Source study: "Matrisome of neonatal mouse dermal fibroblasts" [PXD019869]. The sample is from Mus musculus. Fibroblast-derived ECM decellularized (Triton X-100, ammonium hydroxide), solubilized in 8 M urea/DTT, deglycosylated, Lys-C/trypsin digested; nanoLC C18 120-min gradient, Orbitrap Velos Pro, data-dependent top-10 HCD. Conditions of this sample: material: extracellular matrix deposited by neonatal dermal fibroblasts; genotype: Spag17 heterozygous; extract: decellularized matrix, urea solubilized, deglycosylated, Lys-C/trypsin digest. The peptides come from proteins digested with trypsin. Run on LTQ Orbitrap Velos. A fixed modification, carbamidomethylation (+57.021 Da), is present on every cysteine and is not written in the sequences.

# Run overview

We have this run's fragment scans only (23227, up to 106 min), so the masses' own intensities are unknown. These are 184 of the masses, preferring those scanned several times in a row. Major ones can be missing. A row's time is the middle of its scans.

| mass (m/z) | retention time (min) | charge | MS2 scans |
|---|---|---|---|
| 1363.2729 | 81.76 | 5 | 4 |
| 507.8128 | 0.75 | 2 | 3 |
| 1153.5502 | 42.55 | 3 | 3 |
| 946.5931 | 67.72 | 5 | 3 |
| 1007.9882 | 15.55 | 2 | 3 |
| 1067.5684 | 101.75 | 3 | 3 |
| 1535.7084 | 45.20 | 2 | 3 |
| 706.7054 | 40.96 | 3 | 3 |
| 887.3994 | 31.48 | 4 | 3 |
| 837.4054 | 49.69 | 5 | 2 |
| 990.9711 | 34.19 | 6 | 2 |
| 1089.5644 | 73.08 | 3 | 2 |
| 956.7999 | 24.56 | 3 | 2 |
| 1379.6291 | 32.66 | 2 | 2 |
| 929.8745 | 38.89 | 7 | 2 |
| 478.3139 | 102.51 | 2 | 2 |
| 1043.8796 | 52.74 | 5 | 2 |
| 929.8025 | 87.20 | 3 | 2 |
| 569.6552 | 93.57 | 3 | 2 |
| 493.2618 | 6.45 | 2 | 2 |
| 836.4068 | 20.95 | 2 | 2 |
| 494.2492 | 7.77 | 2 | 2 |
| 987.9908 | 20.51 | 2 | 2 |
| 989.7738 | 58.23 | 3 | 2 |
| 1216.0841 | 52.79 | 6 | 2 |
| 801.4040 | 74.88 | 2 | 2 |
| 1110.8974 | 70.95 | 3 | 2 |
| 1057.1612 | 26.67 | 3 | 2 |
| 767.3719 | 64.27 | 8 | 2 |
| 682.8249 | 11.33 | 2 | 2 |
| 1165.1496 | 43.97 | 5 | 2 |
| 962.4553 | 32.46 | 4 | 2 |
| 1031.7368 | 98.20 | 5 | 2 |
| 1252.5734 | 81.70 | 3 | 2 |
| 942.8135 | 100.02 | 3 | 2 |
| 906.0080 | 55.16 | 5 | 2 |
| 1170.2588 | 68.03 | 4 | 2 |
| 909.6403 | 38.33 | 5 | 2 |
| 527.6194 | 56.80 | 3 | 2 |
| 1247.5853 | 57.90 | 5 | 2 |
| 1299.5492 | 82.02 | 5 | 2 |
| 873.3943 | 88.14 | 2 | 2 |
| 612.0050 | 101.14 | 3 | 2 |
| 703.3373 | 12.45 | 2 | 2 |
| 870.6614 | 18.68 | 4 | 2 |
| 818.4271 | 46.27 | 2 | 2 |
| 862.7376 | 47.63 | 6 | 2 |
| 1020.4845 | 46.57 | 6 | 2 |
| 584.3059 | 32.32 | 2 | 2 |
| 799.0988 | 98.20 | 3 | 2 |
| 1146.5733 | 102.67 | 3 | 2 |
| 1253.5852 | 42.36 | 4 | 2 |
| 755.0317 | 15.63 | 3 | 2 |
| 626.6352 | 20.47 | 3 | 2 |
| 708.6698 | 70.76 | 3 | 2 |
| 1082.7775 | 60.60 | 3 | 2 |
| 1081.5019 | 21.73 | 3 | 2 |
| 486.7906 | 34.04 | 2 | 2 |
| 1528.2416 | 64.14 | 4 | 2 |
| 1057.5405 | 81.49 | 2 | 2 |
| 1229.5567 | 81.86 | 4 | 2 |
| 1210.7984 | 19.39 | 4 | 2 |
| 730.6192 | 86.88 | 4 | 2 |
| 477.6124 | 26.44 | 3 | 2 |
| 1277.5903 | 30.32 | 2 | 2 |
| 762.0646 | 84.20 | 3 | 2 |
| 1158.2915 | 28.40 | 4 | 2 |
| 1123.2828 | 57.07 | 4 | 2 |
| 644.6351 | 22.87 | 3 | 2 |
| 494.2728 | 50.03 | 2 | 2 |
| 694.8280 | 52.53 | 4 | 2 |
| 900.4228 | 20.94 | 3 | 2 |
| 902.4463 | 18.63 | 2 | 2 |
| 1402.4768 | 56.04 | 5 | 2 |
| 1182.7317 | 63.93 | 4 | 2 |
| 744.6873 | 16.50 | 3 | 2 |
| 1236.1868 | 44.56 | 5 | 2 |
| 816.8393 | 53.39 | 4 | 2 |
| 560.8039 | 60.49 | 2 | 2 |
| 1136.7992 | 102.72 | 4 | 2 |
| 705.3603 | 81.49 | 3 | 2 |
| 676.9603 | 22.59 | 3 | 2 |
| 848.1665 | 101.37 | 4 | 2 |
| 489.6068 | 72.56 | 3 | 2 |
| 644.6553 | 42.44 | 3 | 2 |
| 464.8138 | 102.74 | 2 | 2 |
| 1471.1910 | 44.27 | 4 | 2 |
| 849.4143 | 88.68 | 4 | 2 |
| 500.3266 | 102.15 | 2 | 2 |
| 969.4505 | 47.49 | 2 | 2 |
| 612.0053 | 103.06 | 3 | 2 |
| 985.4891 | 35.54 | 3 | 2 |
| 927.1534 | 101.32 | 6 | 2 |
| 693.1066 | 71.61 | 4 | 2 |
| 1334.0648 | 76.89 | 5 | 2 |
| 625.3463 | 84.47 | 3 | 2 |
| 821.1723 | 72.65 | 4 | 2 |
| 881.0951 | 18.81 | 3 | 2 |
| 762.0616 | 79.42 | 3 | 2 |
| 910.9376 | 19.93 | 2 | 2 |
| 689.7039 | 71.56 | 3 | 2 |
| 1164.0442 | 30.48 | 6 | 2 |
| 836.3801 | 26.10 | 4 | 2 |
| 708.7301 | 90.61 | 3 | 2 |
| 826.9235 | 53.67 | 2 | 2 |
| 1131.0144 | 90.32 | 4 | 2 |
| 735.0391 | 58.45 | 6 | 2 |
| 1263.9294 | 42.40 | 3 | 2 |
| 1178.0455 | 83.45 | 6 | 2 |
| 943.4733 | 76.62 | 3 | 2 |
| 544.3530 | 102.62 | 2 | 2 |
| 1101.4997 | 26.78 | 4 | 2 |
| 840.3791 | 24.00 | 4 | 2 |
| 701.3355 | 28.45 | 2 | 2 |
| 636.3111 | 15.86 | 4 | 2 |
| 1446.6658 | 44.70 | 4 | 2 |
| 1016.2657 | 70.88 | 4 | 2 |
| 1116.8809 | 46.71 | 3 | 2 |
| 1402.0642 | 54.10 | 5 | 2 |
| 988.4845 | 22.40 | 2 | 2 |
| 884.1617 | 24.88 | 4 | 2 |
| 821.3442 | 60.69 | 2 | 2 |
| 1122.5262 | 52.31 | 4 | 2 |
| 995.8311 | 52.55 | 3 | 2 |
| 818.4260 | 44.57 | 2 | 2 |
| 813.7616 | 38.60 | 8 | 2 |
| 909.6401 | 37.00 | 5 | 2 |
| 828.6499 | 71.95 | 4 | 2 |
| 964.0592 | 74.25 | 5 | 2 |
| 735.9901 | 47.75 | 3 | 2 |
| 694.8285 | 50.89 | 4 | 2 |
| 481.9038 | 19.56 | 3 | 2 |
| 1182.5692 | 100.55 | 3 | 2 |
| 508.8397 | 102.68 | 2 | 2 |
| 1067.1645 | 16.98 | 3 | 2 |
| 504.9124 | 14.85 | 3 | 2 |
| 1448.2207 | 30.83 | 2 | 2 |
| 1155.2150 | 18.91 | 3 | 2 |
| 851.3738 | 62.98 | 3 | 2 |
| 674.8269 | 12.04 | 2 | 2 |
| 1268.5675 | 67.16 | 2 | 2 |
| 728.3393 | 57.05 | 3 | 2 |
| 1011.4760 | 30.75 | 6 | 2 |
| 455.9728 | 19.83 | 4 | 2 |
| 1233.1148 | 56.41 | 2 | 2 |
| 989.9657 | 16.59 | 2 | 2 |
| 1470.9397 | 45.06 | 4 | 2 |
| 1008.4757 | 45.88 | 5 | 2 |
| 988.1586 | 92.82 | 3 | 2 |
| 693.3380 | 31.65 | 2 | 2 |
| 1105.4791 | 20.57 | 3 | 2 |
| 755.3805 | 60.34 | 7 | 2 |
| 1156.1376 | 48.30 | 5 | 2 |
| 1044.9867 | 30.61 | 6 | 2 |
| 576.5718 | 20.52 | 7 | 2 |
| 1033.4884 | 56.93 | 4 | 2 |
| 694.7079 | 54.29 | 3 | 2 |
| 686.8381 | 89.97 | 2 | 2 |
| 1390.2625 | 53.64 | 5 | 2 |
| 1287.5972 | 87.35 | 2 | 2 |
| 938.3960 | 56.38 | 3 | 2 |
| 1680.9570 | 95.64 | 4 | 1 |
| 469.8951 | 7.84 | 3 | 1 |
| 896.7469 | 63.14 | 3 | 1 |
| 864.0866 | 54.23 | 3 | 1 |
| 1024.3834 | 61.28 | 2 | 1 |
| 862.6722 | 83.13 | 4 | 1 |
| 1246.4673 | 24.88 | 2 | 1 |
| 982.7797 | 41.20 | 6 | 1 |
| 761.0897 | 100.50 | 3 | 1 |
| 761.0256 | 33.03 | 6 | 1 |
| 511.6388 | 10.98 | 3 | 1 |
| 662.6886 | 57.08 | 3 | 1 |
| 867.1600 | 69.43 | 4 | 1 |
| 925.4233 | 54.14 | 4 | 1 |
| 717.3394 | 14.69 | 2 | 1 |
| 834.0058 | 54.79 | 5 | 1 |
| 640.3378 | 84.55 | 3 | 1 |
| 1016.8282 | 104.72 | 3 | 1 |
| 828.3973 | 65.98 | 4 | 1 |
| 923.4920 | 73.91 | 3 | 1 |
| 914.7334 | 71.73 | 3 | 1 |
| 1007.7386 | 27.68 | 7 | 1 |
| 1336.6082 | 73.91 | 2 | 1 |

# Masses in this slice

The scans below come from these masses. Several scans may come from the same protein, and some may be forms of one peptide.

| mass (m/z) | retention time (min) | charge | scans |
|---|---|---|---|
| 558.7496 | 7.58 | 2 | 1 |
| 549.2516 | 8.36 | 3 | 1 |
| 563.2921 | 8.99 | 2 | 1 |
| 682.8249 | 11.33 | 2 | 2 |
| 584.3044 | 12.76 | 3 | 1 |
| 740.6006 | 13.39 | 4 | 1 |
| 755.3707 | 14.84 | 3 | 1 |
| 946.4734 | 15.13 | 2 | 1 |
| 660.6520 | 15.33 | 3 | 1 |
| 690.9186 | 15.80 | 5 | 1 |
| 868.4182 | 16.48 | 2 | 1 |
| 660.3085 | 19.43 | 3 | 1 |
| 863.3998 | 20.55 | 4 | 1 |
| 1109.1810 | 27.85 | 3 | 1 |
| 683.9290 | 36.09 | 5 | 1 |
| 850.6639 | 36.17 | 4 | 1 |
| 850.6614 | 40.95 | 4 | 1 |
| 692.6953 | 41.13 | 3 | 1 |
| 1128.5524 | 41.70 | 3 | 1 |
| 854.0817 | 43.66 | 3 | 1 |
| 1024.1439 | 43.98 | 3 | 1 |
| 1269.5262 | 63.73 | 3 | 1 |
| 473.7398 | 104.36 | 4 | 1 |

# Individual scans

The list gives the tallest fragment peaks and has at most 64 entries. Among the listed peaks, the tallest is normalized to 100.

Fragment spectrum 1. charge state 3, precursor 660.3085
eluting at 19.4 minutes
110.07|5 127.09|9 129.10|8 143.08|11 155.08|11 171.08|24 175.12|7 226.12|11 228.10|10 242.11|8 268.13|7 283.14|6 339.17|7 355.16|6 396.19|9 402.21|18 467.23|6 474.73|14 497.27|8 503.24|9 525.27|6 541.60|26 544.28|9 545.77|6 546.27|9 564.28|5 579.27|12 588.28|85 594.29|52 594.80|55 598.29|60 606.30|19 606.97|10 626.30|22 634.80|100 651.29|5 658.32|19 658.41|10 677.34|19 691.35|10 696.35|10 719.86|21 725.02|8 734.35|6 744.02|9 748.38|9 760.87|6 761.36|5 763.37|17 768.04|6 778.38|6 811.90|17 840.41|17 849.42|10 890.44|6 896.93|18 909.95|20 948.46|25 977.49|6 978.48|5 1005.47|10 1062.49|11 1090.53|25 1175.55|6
Match: GEP(+15.99)GPSGLP(+15.99)GPP(+15.99)GERGGP(+15.99)GSR
Confidence in the match: 0.35
Assigned peaks: y13++ (634.80) | y19+++ (598.29) | y15++ (719.86) | y19++ (896.93) | y18++ (840.41) | y17++ (811.90) | y16++ (763.37) | internal GGP(+15.99) (228.10) | y14++ (691.35) | y6 (546.27) | internal GPS (242.11) | y1 (175.12) | internal P(+15.99)GP (268.13) | internal P(+15.99)GPSGL (525.27) | internal P(+15.99)GPS (355.16)

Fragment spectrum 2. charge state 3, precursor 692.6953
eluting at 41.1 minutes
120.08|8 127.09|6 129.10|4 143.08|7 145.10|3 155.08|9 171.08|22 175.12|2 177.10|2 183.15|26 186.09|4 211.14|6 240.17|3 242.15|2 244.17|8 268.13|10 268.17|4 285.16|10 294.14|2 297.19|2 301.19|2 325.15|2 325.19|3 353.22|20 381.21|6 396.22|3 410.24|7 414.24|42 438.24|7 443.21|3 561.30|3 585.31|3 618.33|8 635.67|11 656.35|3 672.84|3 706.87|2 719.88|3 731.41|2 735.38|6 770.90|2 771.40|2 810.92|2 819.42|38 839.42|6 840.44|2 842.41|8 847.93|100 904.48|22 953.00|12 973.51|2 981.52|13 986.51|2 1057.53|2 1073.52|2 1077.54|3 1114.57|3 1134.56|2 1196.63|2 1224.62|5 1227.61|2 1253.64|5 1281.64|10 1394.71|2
Match: PTGPPGFPGAVGAKGEAGPQGAR
Confidence in the match: 0.50
Assigned peaks: y9 (842.41) | Imm-F (120.08) | y6 (585.31) | y7 (656.35) | y1 (175.12)

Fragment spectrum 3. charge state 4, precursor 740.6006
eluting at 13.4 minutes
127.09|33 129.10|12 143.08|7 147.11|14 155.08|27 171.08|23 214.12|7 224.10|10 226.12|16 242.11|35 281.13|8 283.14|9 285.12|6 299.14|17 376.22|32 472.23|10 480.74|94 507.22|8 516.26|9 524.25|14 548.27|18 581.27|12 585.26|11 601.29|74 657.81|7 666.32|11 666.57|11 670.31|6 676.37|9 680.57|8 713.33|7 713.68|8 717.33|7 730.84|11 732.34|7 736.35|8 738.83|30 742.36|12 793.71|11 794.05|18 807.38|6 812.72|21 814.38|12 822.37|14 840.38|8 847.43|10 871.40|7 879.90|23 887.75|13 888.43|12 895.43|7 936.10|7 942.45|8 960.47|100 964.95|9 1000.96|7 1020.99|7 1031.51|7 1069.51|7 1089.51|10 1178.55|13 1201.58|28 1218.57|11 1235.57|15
Match: GPSGPQGPSGPP(+15.99)GPKGNSGEP(+15.99)GAP(+15.99)GNKGDTGAK
Confidence in the match: 0.60
Assigned peaks: y10 (960.47) | y10++ (480.74) | y13++ (601.29) | b3 (242.11) | a2 (127.09) | y4 (376.22) | y13 (1201.58) | b2 (155.08) | b20++ (879.90) | internal P(+15.99)G (171.08) | y27+++ (812.72) | y26+++ isotope (794.05) | y6 (548.27) | b4 (299.14) | internal PQ (226.12) | y1 (147.11) | b10 (822.37) | b6 (524.25) | y29+++ (887.75) | y18-H2O++ (814.38) | y1-H2O (129.10) | b7 (581.27) | y27++ (1218.57) | internal P(+15.99)GNKGD (585.26) | y26+++ (793.71) | b3-H2O (224.10) | y10-NH3++ (472.23) | y9 (847.43) | b22++ (964.95) | y7 (676.37) | internal GPQ (283.14) | y11++ (516.26) | y10-H2O (942.45) | precursor-NH3++++ (736.35) | b6-NH3 (507.22) | b4-H2O (281.13) | b20-NH3++ (871.40) | y23++ (1069.51) | y23+++ (713.33) | y24+++ (732.34) | y11 (1031.51) | internal P(+15.99)G-CO (143.08) | y22++ (1020.99) | a3 (214.12) | internal P(+15.99)GN (285.12)

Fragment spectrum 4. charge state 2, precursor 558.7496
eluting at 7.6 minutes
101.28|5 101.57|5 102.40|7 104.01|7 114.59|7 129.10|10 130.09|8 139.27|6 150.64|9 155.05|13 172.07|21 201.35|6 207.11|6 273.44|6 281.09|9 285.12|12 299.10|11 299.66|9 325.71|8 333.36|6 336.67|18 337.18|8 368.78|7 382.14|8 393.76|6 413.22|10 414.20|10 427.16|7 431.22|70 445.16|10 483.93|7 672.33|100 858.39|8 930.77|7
Match: GNSGEP(+15.99)GAP(+15.99)GNK
Confidence in the match: 0.40
Assigned peaks: y7 (672.33) | y4 (431.22) | b2 (172.07) | y7++ (336.67) | b2-NH3 (155.05) | internal P(+15.99)GN (285.12) | b4-NH3 (299.10) | b5 (445.16) | y4-NH3 (414.20) | y1-H2O (129.10) | y4-H2O (413.22) | y9 (858.39) | y1-NH3 (130.09) | b5-H2O (427.16)

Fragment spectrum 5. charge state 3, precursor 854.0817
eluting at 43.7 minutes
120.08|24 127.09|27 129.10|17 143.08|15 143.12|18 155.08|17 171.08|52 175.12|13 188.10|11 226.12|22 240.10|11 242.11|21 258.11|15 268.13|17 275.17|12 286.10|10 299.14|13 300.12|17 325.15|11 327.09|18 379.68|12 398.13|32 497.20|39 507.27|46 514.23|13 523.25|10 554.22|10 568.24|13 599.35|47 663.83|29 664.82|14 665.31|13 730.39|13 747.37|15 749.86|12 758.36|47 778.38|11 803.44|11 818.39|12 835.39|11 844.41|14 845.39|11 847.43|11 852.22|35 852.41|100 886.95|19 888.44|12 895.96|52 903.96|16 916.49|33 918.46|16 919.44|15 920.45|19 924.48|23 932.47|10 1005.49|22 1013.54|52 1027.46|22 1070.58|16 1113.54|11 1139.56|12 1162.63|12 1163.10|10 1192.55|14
Match: GNDGAVGAAGPP(+15.99)GPTGPTGPP(+15.99)GFPGAVGAK
Confidence in the match: 0.30
Assigned peaks: y11 (1013.54) | y20++ (895.96) | y7 (599.35) | y11++ (507.27) | b6-NH3 (497.20) | y10 (916.49) | b5-NH3 (398.13) | Imm-F (120.08) | y21++ (924.48) | internal AGP (226.12) | y20-H2O++ (886.95) | b4-NH3 (327.09) | internal GPP(+15.99) (268.13) | y1-H2O (129.10) | y12 (1070.58) | b6 (514.23) | y3 (275.17) | internal GPP(+15.99)G (325.15) | y9 (803.44) | y19++ (847.43) | b7-NH3 (554.22) | internal PP(+15.99)GPTG (523.25)

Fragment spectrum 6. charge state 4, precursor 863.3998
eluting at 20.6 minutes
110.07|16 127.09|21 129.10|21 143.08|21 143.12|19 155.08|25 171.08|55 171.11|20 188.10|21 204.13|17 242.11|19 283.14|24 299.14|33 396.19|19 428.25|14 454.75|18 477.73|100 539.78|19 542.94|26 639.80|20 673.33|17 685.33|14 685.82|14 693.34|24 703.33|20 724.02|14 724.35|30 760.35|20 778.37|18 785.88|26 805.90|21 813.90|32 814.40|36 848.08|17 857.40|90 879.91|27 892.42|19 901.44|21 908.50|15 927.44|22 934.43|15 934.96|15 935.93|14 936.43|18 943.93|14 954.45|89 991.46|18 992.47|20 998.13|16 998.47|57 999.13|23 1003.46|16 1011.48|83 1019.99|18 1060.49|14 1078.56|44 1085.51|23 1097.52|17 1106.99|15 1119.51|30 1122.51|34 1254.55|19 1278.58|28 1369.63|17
Match: not identified

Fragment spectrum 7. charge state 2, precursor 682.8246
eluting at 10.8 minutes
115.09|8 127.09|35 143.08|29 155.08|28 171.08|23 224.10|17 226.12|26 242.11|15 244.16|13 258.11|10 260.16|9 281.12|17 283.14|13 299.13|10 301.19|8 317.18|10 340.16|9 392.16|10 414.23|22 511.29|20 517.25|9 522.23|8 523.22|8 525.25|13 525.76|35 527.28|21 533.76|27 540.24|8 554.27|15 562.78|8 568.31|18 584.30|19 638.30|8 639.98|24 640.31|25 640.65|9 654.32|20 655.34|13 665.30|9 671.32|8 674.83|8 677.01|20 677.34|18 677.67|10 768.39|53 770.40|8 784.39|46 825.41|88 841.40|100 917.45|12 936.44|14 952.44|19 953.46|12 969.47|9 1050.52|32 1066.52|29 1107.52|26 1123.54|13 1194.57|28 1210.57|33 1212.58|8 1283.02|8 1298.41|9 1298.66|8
Match: GPSGP(+15.99)QGP(+15.99)SGPP(+15.99)GPK
Confidence in the match: 0.40
Other candidates: GPSGP(+15.99)QGPSGP(+15.99)P(+15.99)GPK, probability 0.20
Assigned peaks (first sequence): y9 (825.41) | y8 (768.39) | a2 (127.09) | y13 (1210.57) | y11 (1066.52) | internal GP(+15.99)-CO (143.08) | b2 (155.08) | y11++ (533.76) | internal GP(+15.99) (171.08) | y4 (414.23) | y5 (511.29) | y14++ (654.32) | y6 (568.31) | b3-H2O (224.10) | b4-H2O (281.12) | b3 (242.11) | y10-NH3 (936.44) | y7 (655.34) | y11-NH3++ (525.25) | y12 (1123.54) | y2 (244.16) | y10 (953.46) | internal SGP(+15.99) (258.11) | b4 (299.13) | b6-NH3 (523.22) | b6 (540.24) | y3 (301.19) | b6-H2O (522.23)

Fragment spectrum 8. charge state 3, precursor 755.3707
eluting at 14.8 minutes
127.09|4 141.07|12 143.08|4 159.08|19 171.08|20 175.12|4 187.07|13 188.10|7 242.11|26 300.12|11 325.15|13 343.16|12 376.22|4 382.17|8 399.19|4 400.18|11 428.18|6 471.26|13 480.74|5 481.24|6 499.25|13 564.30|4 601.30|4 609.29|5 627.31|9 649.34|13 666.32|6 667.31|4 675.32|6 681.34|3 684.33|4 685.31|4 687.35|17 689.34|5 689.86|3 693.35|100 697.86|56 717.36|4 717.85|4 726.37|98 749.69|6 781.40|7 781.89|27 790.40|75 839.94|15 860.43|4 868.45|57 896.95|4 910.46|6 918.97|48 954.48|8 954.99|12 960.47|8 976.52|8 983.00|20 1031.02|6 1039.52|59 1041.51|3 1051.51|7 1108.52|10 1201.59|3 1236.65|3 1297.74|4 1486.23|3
Match: GEP(+15.99)GATGVQGPP(+15.99)GPAGEEGKRGAR
Confidence in the match: 0.75
Assigned peaks: y22+++ (693.35) | y15++ (726.37) | y16++ (790.40) | y22++ (1039.52) | y18++ (868.45) | y14++ (697.86) | y19++ (918.97) | y16-NH3++ (781.89) | internal P(+15.99)GA (242.11) | y21++ (983.00) | internal P(+15.99)G (171.08) | a2 (159.08) | y17++ (839.94) | internal P(+15.99)GATGV (499.25) | b2 (187.07) | internal GPP(+15.99)G (325.15) | y13++ (649.34) | internal P(+15.99)GAT (343.16) | a5 (400.18) | b3 (300.12) | y16-H2O++ (781.40) | y19-NH3++ (910.46) | y22-NH3++ (1031.02) | b5 (428.18) | precursor-NH3+++ (749.69) | y14-NH3++ (689.34) | b8-H2O (667.31) | y1 (175.12) | y11++ (564.30) | internal P(+15.99)G-CO (143.08) | y15-H2O++ (717.36) | b8 (685.31)

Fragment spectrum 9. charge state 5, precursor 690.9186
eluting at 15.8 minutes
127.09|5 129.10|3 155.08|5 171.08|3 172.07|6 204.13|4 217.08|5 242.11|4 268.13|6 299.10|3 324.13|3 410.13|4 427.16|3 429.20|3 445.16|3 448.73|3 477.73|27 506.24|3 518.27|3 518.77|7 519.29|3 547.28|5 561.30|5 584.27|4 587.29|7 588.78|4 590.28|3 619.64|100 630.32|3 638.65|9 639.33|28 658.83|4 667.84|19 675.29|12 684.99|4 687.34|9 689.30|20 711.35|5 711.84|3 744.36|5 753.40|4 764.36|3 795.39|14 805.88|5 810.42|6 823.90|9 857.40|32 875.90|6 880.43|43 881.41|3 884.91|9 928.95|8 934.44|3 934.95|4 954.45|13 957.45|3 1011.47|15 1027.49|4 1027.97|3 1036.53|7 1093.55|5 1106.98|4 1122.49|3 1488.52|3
Match: GNSGEP(+15.99)GAP(+15.99)GNKGDTGAKGEP(+15.99)GATGVQGPP(+15.99)GPAGEEGK
Confidence in the match: 0.30
Assigned peaks: y9 (857.40) | y10++ (477.73) | y11 (1011.47) | y10 (954.45) | y7 (687.34) | internal GPP(+15.99) (268.13) | b2 (172.07) | y8 (744.36) | y2 (204.13) | internal P(+15.99)GA (242.11) | b25++ (1106.98) | y1-H2O (129.10) | y11++ (506.24) | b5-H2O (427.16) | y12-NH3 (1122.49) | b5 (445.16) | y9++ (429.20) | b23++ (1027.97) | b4-NH3 (299.10) | y6 (590.28)

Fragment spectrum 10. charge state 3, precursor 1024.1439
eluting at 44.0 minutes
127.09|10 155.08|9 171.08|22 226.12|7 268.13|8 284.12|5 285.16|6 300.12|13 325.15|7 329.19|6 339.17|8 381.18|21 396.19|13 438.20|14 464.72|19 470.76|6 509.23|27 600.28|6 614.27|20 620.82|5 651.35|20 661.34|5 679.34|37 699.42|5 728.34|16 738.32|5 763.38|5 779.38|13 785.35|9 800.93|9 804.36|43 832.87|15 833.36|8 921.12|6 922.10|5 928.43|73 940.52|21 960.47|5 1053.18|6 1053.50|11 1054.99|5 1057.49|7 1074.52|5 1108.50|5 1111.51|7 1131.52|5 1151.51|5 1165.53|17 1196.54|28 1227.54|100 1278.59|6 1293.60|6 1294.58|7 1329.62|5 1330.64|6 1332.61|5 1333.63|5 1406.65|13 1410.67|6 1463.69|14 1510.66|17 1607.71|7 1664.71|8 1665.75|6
Match: GLP(+15.99)GPP(+15.99)GAP(+15.99)GPQGFQGPPGEP(+15.99)GEPGGSGPM(+15.99)GPR
Confidence in the match: 0.20
Other candidates: GLP(+15.99)GP(+15.99)PGAP(+15.99)GPQGFQGPPGEP(+15.99)GEP(+15.99)GGSGPMGPR, probability 0.15
Assigned peaks (first sequence): y13 (1227.54) | y10 (928.43) | y17++ (804.36) | b8 (679.34) | y25++ (1196.54) | internal P(+15.99)GPP(+15.99)GA (509.23) | internal P(+15.99)G (171.08) | internal P(+15.99)GPP(+15.99) (381.18) | a8 (651.35) | y13++ (614.27) | y10++ (464.72) | y16 (1510.66) | y18++ (832.87) | internal P(+15.99)GPP(+15.99)G (438.20) | b16 (1463.69) | internal P(+15.99)GPQ (396.19) | internal GEP(+15.99) (300.12) | internal GP-CO (127.09) | internal GP (155.08) | internal PP(+15.99)GA (339.17) | internal P(+15.99)GP (268.13) | internal PQ (226.12) | y23++ (1111.51) | internal GPP(+15.99)G (325.15) | y17 (1607.71) | internal P(+15.99)GPQGF (600.28) | y3 (329.19) | b12 (1074.52) | internal PGE (284.12)

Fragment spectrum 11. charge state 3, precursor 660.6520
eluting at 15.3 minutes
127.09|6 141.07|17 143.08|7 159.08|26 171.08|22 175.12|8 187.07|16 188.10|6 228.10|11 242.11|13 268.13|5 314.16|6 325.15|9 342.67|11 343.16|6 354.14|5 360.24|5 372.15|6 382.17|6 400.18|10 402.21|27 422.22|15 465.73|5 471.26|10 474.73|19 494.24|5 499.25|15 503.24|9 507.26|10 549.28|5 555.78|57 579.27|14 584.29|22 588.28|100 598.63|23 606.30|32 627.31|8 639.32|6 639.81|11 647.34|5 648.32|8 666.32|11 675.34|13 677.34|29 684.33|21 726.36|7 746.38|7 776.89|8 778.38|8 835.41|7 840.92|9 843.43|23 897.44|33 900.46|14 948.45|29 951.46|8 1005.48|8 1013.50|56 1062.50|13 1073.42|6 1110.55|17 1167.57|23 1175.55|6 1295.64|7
Match: GEP(+15.99)GATGVQGPP(+15.99)GPAGEEGKR
Confidence in the match: 0.90
Assigned peaks: y11++ (555.78) | y10 (1013.50) | y19++ (897.44) | a2 (159.08) | y8 (843.43) | y12 (1167.57) | y19+++ (598.63) | internal P(+15.99)G (171.08) | y12++ (584.29) | y11 (1110.55) | b2 (187.07) | internal P(+15.99)GATGV (499.25) | y8++ (422.22) | y9 (900.46) | internal P(+15.99)GA (242.11) | y6 (675.34) | y13-NH3++ (639.81) | y10++ (507.26) | internal P(+15.99)GATG (400.18) | internal GPP(+15.99)G (325.15) | y18++ (840.92) | y16++ (776.89) | y1 (175.12) | y13++ (648.32) | y13 (1295.64) | y15++ (726.36) | y7 (746.38) | internal P(+15.99)G-CO (143.08) | y13-H2O++ (639.32) | internal P(+15.99)GAT (343.16) | y3 (360.24) | internal GPP(+15.99) (268.13)

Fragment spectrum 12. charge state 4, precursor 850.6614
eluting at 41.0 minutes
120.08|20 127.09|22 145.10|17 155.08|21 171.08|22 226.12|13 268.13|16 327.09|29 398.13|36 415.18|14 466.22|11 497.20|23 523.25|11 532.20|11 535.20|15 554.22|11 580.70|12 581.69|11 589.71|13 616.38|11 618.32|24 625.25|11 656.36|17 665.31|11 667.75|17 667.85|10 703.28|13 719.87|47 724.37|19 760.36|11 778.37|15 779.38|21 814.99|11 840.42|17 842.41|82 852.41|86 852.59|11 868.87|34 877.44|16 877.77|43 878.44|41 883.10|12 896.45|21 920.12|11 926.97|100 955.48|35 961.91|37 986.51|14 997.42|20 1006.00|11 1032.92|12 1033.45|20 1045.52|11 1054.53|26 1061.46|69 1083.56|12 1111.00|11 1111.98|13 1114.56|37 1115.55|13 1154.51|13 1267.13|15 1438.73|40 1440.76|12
Match: unidentified

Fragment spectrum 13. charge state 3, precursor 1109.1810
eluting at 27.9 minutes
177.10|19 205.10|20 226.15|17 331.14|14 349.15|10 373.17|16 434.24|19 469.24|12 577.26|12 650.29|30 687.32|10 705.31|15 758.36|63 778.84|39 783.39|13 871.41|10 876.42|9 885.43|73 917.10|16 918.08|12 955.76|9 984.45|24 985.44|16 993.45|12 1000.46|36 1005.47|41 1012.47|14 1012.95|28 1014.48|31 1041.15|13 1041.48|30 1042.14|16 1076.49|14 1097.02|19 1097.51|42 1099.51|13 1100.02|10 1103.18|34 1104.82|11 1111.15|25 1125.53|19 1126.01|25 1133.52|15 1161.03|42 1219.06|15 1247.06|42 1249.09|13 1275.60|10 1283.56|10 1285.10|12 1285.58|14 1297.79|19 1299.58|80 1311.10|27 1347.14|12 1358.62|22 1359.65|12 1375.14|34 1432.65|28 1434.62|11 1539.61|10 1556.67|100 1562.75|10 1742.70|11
Match: GFSGLDGAKGDAGPAGPKGEP(+15.99)GSP(+15.99)GENGAP(+15.99)GQMGPR
Confidence in the match: 0.35
Assigned peaks: y16 (1556.67) | y13 (1299.58) | b20++ (885.43) | y7 (758.36) | y27++ (1247.06) | y25++ (1161.03) | b11 (1005.47) | y16++ (778.84) | y10 (1000.46) | precursor-H2O+++ (1103.18) | y30++ (1375.14) | y34+++ isotope (1041.48) | y13++ (650.29) | y31++ (1432.65) | y21++ (1012.95) | y28++ (1311.10) | y20++ (984.45) | b16 (1358.62) | b2 (205.10) | y24++ (1125.53) | a2 (177.10) | internal PK (226.15) | internal SGLD (373.17) | b13 (1133.52) | b8 (705.31) | b12 (1076.49) | b4-H2O (331.14) | y34+++ (1041.15) | b18-H2O++ (783.39) | b6 (577.26) | b4 (349.15) | b8-H2O (687.32) | b29-H2O++ (1275.60) | b20-H2O++ (876.42)

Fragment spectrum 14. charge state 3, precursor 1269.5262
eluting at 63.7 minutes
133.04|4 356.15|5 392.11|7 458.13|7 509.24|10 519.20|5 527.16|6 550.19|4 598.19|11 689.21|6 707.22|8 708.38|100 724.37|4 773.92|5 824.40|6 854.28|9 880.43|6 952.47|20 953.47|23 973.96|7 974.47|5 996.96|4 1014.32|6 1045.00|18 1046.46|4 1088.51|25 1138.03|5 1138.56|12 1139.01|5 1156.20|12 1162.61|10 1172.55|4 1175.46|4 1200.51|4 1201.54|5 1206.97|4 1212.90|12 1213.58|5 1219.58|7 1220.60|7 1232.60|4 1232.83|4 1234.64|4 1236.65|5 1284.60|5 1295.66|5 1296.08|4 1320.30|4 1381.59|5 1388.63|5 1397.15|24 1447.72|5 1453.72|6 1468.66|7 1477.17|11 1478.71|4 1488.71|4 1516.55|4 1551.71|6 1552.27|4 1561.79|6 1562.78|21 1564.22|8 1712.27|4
Match: EGECCAFCPEEYVSPNSEDVGVEGPKGDPGPQGPR
Confidence in the match: 0.90
Assigned peaks: y7 (708.38) | y22++ (1088.51) | y27++ (1397.15) | y21++ (1045.00) | y28++ (1477.17) | y12 (1162.61) | b7 (854.28) | b6 (707.22) | y28-NH3++ (1468.66) | b4-H2O (458.13) | internal CCA (392.11) | y24++ (1219.58) | b6-H2O (689.21) | y9 (880.43) | b8 (1014.32) | y15 (1447.72) | y27-NH3++ (1388.63) | internal PEE (356.15) | y23++ (1138.03) | Imm-C(cam) (133.04) | y15++ (724.37)

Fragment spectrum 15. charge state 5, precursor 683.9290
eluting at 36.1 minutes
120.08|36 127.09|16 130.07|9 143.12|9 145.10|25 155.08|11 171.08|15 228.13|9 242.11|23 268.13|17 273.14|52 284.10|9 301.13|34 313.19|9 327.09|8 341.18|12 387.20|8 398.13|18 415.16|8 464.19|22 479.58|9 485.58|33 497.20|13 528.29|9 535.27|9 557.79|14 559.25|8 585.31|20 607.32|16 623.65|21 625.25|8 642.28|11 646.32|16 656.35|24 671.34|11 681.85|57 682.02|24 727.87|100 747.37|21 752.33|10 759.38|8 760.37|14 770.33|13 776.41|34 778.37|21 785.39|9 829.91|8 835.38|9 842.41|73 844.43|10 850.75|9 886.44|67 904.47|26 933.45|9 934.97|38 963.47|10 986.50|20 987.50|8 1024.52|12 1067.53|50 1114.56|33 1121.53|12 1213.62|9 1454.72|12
Match: no confident match

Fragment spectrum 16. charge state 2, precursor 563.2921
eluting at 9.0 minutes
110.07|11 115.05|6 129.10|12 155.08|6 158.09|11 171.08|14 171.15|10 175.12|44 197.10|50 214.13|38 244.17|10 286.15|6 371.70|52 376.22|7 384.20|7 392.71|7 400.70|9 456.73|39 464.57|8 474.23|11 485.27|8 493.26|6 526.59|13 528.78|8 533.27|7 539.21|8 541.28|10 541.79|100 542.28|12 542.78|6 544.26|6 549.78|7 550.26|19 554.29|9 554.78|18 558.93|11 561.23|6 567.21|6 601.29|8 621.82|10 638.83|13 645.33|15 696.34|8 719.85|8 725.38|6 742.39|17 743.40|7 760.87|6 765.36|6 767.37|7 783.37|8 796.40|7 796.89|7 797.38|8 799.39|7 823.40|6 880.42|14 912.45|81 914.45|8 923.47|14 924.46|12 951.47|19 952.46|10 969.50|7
Match: GRP(+15.99)GPP(+15.99)GTAGAR
Confidence in the match: 0.75
Assigned peaks: y10 (912.45) | y8++ (371.70) | b2-NH3 (197.10) | y1 (175.12) | y10++ (456.73) | b2 (214.13) | b11 (951.47) | precursor-NH3++ (554.78) | y8 (742.39) | y7 (645.33) | a11 (923.47) | internal P(+15.99)G (171.08) | b10 (880.42) | y1-NH3 (158.09) | precursor-H2O++ (554.29) | b4 (384.20) | internal GP (155.08) | y3-NH3 (286.15) | b9 (823.40)

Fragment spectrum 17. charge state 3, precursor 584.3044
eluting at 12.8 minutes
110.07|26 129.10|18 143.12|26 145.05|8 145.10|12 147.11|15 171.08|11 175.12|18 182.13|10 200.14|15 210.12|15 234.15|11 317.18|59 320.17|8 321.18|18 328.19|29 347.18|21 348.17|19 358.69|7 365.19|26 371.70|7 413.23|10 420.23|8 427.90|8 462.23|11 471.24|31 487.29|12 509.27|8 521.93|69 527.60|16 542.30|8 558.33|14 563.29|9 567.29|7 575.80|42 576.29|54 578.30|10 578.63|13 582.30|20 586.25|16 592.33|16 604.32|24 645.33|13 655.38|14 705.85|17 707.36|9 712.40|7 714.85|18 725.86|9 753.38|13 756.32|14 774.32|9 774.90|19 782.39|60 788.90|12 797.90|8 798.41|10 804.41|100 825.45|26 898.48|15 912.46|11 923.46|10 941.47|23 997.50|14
Match: GLP(+15.99)GERGRP(+15.99)GPP(+15.99)GTAGAR
Confidence in the match: 0.35
Assigned peaks: y9-NH3 (782.39) | a2 (143.12) | y1 (175.12) | y16+++ (527.60) | precursor-NH3+++ (578.63) | y7 (645.33) | b16++ (753.38) | b17++ (788.90) | y10 (912.46) | precursor-H2O+++ (578.30) | y15-NH3++ (725.86) | y12++ (563.29) | b8++ (420.23) | y8++ (371.70)

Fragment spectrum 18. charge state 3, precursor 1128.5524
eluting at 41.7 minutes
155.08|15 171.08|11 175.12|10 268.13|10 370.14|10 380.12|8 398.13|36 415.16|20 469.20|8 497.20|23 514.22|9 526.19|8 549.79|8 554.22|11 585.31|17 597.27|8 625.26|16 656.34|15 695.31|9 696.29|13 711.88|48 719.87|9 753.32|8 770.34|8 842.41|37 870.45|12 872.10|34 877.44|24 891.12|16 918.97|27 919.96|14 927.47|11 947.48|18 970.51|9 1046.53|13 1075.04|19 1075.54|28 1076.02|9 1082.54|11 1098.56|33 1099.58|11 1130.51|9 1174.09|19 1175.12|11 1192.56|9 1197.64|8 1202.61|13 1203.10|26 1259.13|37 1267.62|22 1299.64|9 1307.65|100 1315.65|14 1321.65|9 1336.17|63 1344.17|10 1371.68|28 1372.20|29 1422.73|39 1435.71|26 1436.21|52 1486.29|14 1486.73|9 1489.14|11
Match: GNDGAVGAAGPP(+15.99)GPTGPTGPP(+15.99)GFPGAVGAKGEAGPQGAR
Confidence in the match: 0.75
Assigned peaks: y29++ (1307.65) | y30++ (1336.17) | y33++ isotope (1436.21) | y16++ (711.88) | y16 (1422.73) | y9 (842.41) | y28++ (1259.13) | b5-NH3 (398.13) | y12 (1098.56) | y24++ isotope (1075.54) | y31++ (1371.68) | y20++ (918.97) | y33++ (1435.71) | b6-NH3 (497.20) | b5 (415.16) | y24++ (1075.04) | y26++ (1174.09) | y21++ (947.48) | y6 (585.31) | b8-NH3 (625.26) | y7 (656.34) | internal GP (155.08) | y27++ (1202.61) | b9-NH3 (696.29) | y23++ (1046.53) | y19++ (870.45) | internal P(+15.99)G (171.08) | b7-NH3 (554.22) | internal GPP(+15.99) (268.13) | y1 (175.12) | b9-H2O (695.31) | b6 (514.22) | y10 (970.51) | b10-NH3 (753.32) | y13 (1197.64) | b10 (770.34) | y12++ (549.79)

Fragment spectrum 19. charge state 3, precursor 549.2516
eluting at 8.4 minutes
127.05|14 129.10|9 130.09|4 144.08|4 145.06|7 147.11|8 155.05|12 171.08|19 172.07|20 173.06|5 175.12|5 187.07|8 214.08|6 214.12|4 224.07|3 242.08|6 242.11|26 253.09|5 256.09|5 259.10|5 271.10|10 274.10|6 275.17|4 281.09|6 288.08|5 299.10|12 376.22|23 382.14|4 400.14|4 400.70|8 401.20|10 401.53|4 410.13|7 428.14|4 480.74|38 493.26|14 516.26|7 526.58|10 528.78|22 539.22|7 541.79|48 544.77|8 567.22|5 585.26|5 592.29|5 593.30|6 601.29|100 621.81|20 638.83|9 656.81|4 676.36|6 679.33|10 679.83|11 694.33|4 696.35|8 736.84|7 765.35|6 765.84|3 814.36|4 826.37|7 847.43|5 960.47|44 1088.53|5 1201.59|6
Match: GNSGEP(+15.99)GAP(+15.99)GNKGDTGAK
Confidence in the match: 0.90
Assigned peaks: y13++ (601.29) | y10 (960.47) | y10++ (480.74) | internal P(+15.99)GA (242.11) | y4 (376.22) | b2 (172.07) | internal P(+15.99)G (171.08) | internal SG-H2O (127.05) | b2-NH3 (155.05) | b4-NH3 (299.10) | y1-H2O (129.10) | y12++ (544.77) | internal GE (187.07) | y1 (147.11) | y11++ (516.26) | internal SG (145.06) | y13 (1201.59) | b3-NH3 (242.08) | y7 (676.36) | internal SGE (274.10) | y12 (1088.53) | b3 (259.10) | internal SGE-H2O (256.09) | y9 (847.43) | y13-H2O++ (592.29) | internal GD (173.06) | internal P(+15.99)GNKGD (585.26) | y14-H2O++ (656.81) | a2 (144.08) | y15++ (694.33) | y1-NH3 (130.09) | y3 (275.17) | b5-NH3 (428.14)

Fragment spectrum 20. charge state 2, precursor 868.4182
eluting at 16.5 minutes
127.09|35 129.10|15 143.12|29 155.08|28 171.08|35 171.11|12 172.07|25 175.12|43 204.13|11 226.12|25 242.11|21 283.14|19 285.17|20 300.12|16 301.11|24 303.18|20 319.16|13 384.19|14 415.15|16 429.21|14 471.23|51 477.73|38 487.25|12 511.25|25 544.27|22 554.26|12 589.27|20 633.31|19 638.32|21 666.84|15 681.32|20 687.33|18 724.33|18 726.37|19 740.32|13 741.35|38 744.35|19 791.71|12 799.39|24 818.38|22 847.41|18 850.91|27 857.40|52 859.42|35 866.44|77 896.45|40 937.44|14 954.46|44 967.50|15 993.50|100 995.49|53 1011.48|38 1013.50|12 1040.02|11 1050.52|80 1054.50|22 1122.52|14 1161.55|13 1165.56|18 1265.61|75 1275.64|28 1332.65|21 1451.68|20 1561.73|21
Match: GARGEP(+15.99)GPSGLP(+15.99)GPP(+15.99)GER
Confidence in the match: 0.35
Assigned peaks: y13 (1265.61) | b11 (995.49) | b5 (471.23) | y1 (175.12) | y7 (741.35) | precursor-H2O++ (859.42) | internal GPS (242.11) | b17 (1561.73) | y15 (1451.68) | b3 (285.17) | y13++ (633.31) | b13 (1165.56) | y7-NH3 (724.33) | internal GEP(+15.99) (300.12) | a11 (967.50) | y5-NH3 (554.26)

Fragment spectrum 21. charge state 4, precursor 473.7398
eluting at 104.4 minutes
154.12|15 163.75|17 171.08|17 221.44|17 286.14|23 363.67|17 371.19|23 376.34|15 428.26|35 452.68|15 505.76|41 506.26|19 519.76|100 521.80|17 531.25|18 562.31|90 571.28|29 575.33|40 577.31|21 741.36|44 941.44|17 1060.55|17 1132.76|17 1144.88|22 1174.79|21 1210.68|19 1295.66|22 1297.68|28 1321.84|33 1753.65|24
Match: RGARGEP(+15.99)GPSGLP(+15.99)GPP(+15.99)GER
Confidence in the match: 0.35
Assigned peaks: b11++ (519.76) | y7 (741.36) | y5 (571.28) | y5++ (286.14) | y7++ (371.19)

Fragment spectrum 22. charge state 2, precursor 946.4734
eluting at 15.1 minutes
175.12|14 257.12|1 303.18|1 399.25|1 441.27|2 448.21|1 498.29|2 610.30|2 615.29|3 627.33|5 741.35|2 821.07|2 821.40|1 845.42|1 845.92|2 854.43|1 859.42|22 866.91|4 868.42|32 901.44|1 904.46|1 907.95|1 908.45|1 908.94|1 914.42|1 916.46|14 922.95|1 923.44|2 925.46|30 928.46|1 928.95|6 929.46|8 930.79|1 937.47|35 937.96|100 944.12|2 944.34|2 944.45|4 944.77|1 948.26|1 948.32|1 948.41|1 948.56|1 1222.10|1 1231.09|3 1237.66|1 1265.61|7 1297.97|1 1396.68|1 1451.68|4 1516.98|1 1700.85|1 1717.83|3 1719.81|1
Match: RGARGEP(+15.99)GPSGLP(+15.99)GPP(+15.99)GER
Confidence in the match: 0.30
Other candidates: RGARGEP(+15.99)GPSGLPGP(+15.99)P(+15.99)GER, probability 0.05
Assigned peaks (first sequence): precursor-NH3++ (937.96) | precursor-H2O++ (937.47) | y18++ (868.42) | b18++ (859.42) | y1 (175.12) | y13 (1265.61) | b6 (627.33) | y15 (1451.68) | b18 (1717.83) | b4 (441.27) | b5 (498.29) | y7 (741.35) | y8 (854.43)

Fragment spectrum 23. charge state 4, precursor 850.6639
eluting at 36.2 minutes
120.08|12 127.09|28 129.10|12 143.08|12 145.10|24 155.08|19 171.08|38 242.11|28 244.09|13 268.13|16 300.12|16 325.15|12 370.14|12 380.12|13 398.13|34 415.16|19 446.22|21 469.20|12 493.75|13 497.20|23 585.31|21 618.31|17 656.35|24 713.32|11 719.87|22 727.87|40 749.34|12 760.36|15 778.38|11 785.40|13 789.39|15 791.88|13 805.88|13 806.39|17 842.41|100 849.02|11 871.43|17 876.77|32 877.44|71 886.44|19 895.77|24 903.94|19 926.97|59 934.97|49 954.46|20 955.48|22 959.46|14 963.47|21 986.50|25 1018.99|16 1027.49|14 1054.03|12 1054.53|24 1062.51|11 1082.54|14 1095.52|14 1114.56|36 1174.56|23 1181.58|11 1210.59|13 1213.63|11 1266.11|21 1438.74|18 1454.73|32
Match: none found

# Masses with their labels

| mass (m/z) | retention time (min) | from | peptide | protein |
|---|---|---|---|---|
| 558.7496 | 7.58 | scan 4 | GNSGEP(+15.99)GAP(+15.99)GNK (only a guess) | Col1a1, if the peptide is right |
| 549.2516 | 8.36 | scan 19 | GNSGEP(+15.99)GAP(+15.99)GNKGDTGAK | Col1a1 |
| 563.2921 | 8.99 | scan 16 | GRP(+15.99)GPP(+15.99)GTAGAR (uncertain) | Col1a1, if the peptide is right |
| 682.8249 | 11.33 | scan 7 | GPSGP(+15.99)QGP(+15.99)SGPP(+15.99)GPK (only a guess) | Col1a1, if the peptide is right |
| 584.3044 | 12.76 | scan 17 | GLP(+15.99)GERGRP(+15.99)GPP(+15.99)GTAGAR (only a guess) | Col1a1, if the peptide is right |
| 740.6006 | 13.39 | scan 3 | GPSGPQGPSGPP(+15.99)GPKGNSGEP(+15.99)GAP(+15.99)GNKGDTGAK (uncertain) | Col1a1, if the peptide is right |
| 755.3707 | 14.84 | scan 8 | GEP(+15.99)GATGVQGPP(+15.99)GPAGEEGKRGAR (uncertain) | Col1a1, if the peptide is right |
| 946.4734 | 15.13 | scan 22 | RGARGEP(+15.99)GPSGLP(+15.99)GPP(+15.99)GER (only a guess) | Col1a1, if the peptide is right |
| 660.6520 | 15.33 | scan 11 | GEP(+15.99)GATGVQGPP(+15.99)GPAGEEGKR | Col1a1 |
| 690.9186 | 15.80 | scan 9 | GNSGEP(+15.99)GAP(+15.99)GNKGDTGAKGEP(+15.99)GATGVQGPP(+15.99)GPAGEEGK (only a guess) | Col1a1, if the peptide is right |
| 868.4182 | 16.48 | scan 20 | GARGEP(+15.99)GPSGLP(+15.99)GPP(+15.99)GER (only a guess) | Col1a1, if the peptide is right |
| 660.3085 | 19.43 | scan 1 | GEP(+15.99)GPSGLP(+15.99)GPP(+15.99)GERGGP(+15.99)GSR (only a guess) | Col1a1, if the peptide is right |
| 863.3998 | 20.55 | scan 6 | unknown | - |
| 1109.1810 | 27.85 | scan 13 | GFSGLDGAKGDAGPAGPKGEP(+15.99)GSP(+15.99)GENGAP(+15.99)GQMGPR (only a guess) | Col1a1, if the peptide is right |
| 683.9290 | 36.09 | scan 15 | unknown | - |
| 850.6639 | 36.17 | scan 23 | unknown | - |
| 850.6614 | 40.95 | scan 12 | unknown | - |
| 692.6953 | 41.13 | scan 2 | PTGPPGFPGAVGAKGEAGPQGAR (uncertain) | Col1a1, if the peptide is right |
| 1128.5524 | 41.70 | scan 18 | GNDGAVGAAGPP(+15.99)GPTGPTGPP(+15.99)GFPGAVGAKGEAGPQGAR (uncertain) | Col1a1, if the peptide is right |
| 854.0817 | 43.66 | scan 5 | GNDGAVGAAGPP(+15.99)GPTGPTGPP(+15.99)GFPGAVGAK (only a guess) | Col1a1, if the peptide is right |
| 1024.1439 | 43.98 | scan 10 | GLP(+15.99)GPP(+15.99)GAP(+15.99)GPQGFQGPPGEP(+15.99)GEPGGSGPM(+15.99)GPR (only a guess) | Col1a1, if the peptide is right |
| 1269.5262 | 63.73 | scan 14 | EGECCAFCPEEYVSPNSEDVGVEGPKGDPGPQGPR | Col1a1 |
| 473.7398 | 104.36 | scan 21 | RGARGEP(+15.99)GPSGLP(+15.99)GPP(+15.99)GER (only a guess) | Col1a1, if the peptide is right |

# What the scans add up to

- Scans 11, 14 and 19: 3 peptides of Collagen alpha-1(I) chain (Col1a1, P11087). These scans cover residues 79-113 and 420-458 of its 1453 residues. Scans 1, 2, 3, 4, 5, 7, 8, 9, 10, 13, 16, 17, 18, 20, 21 and 22 may belong here too.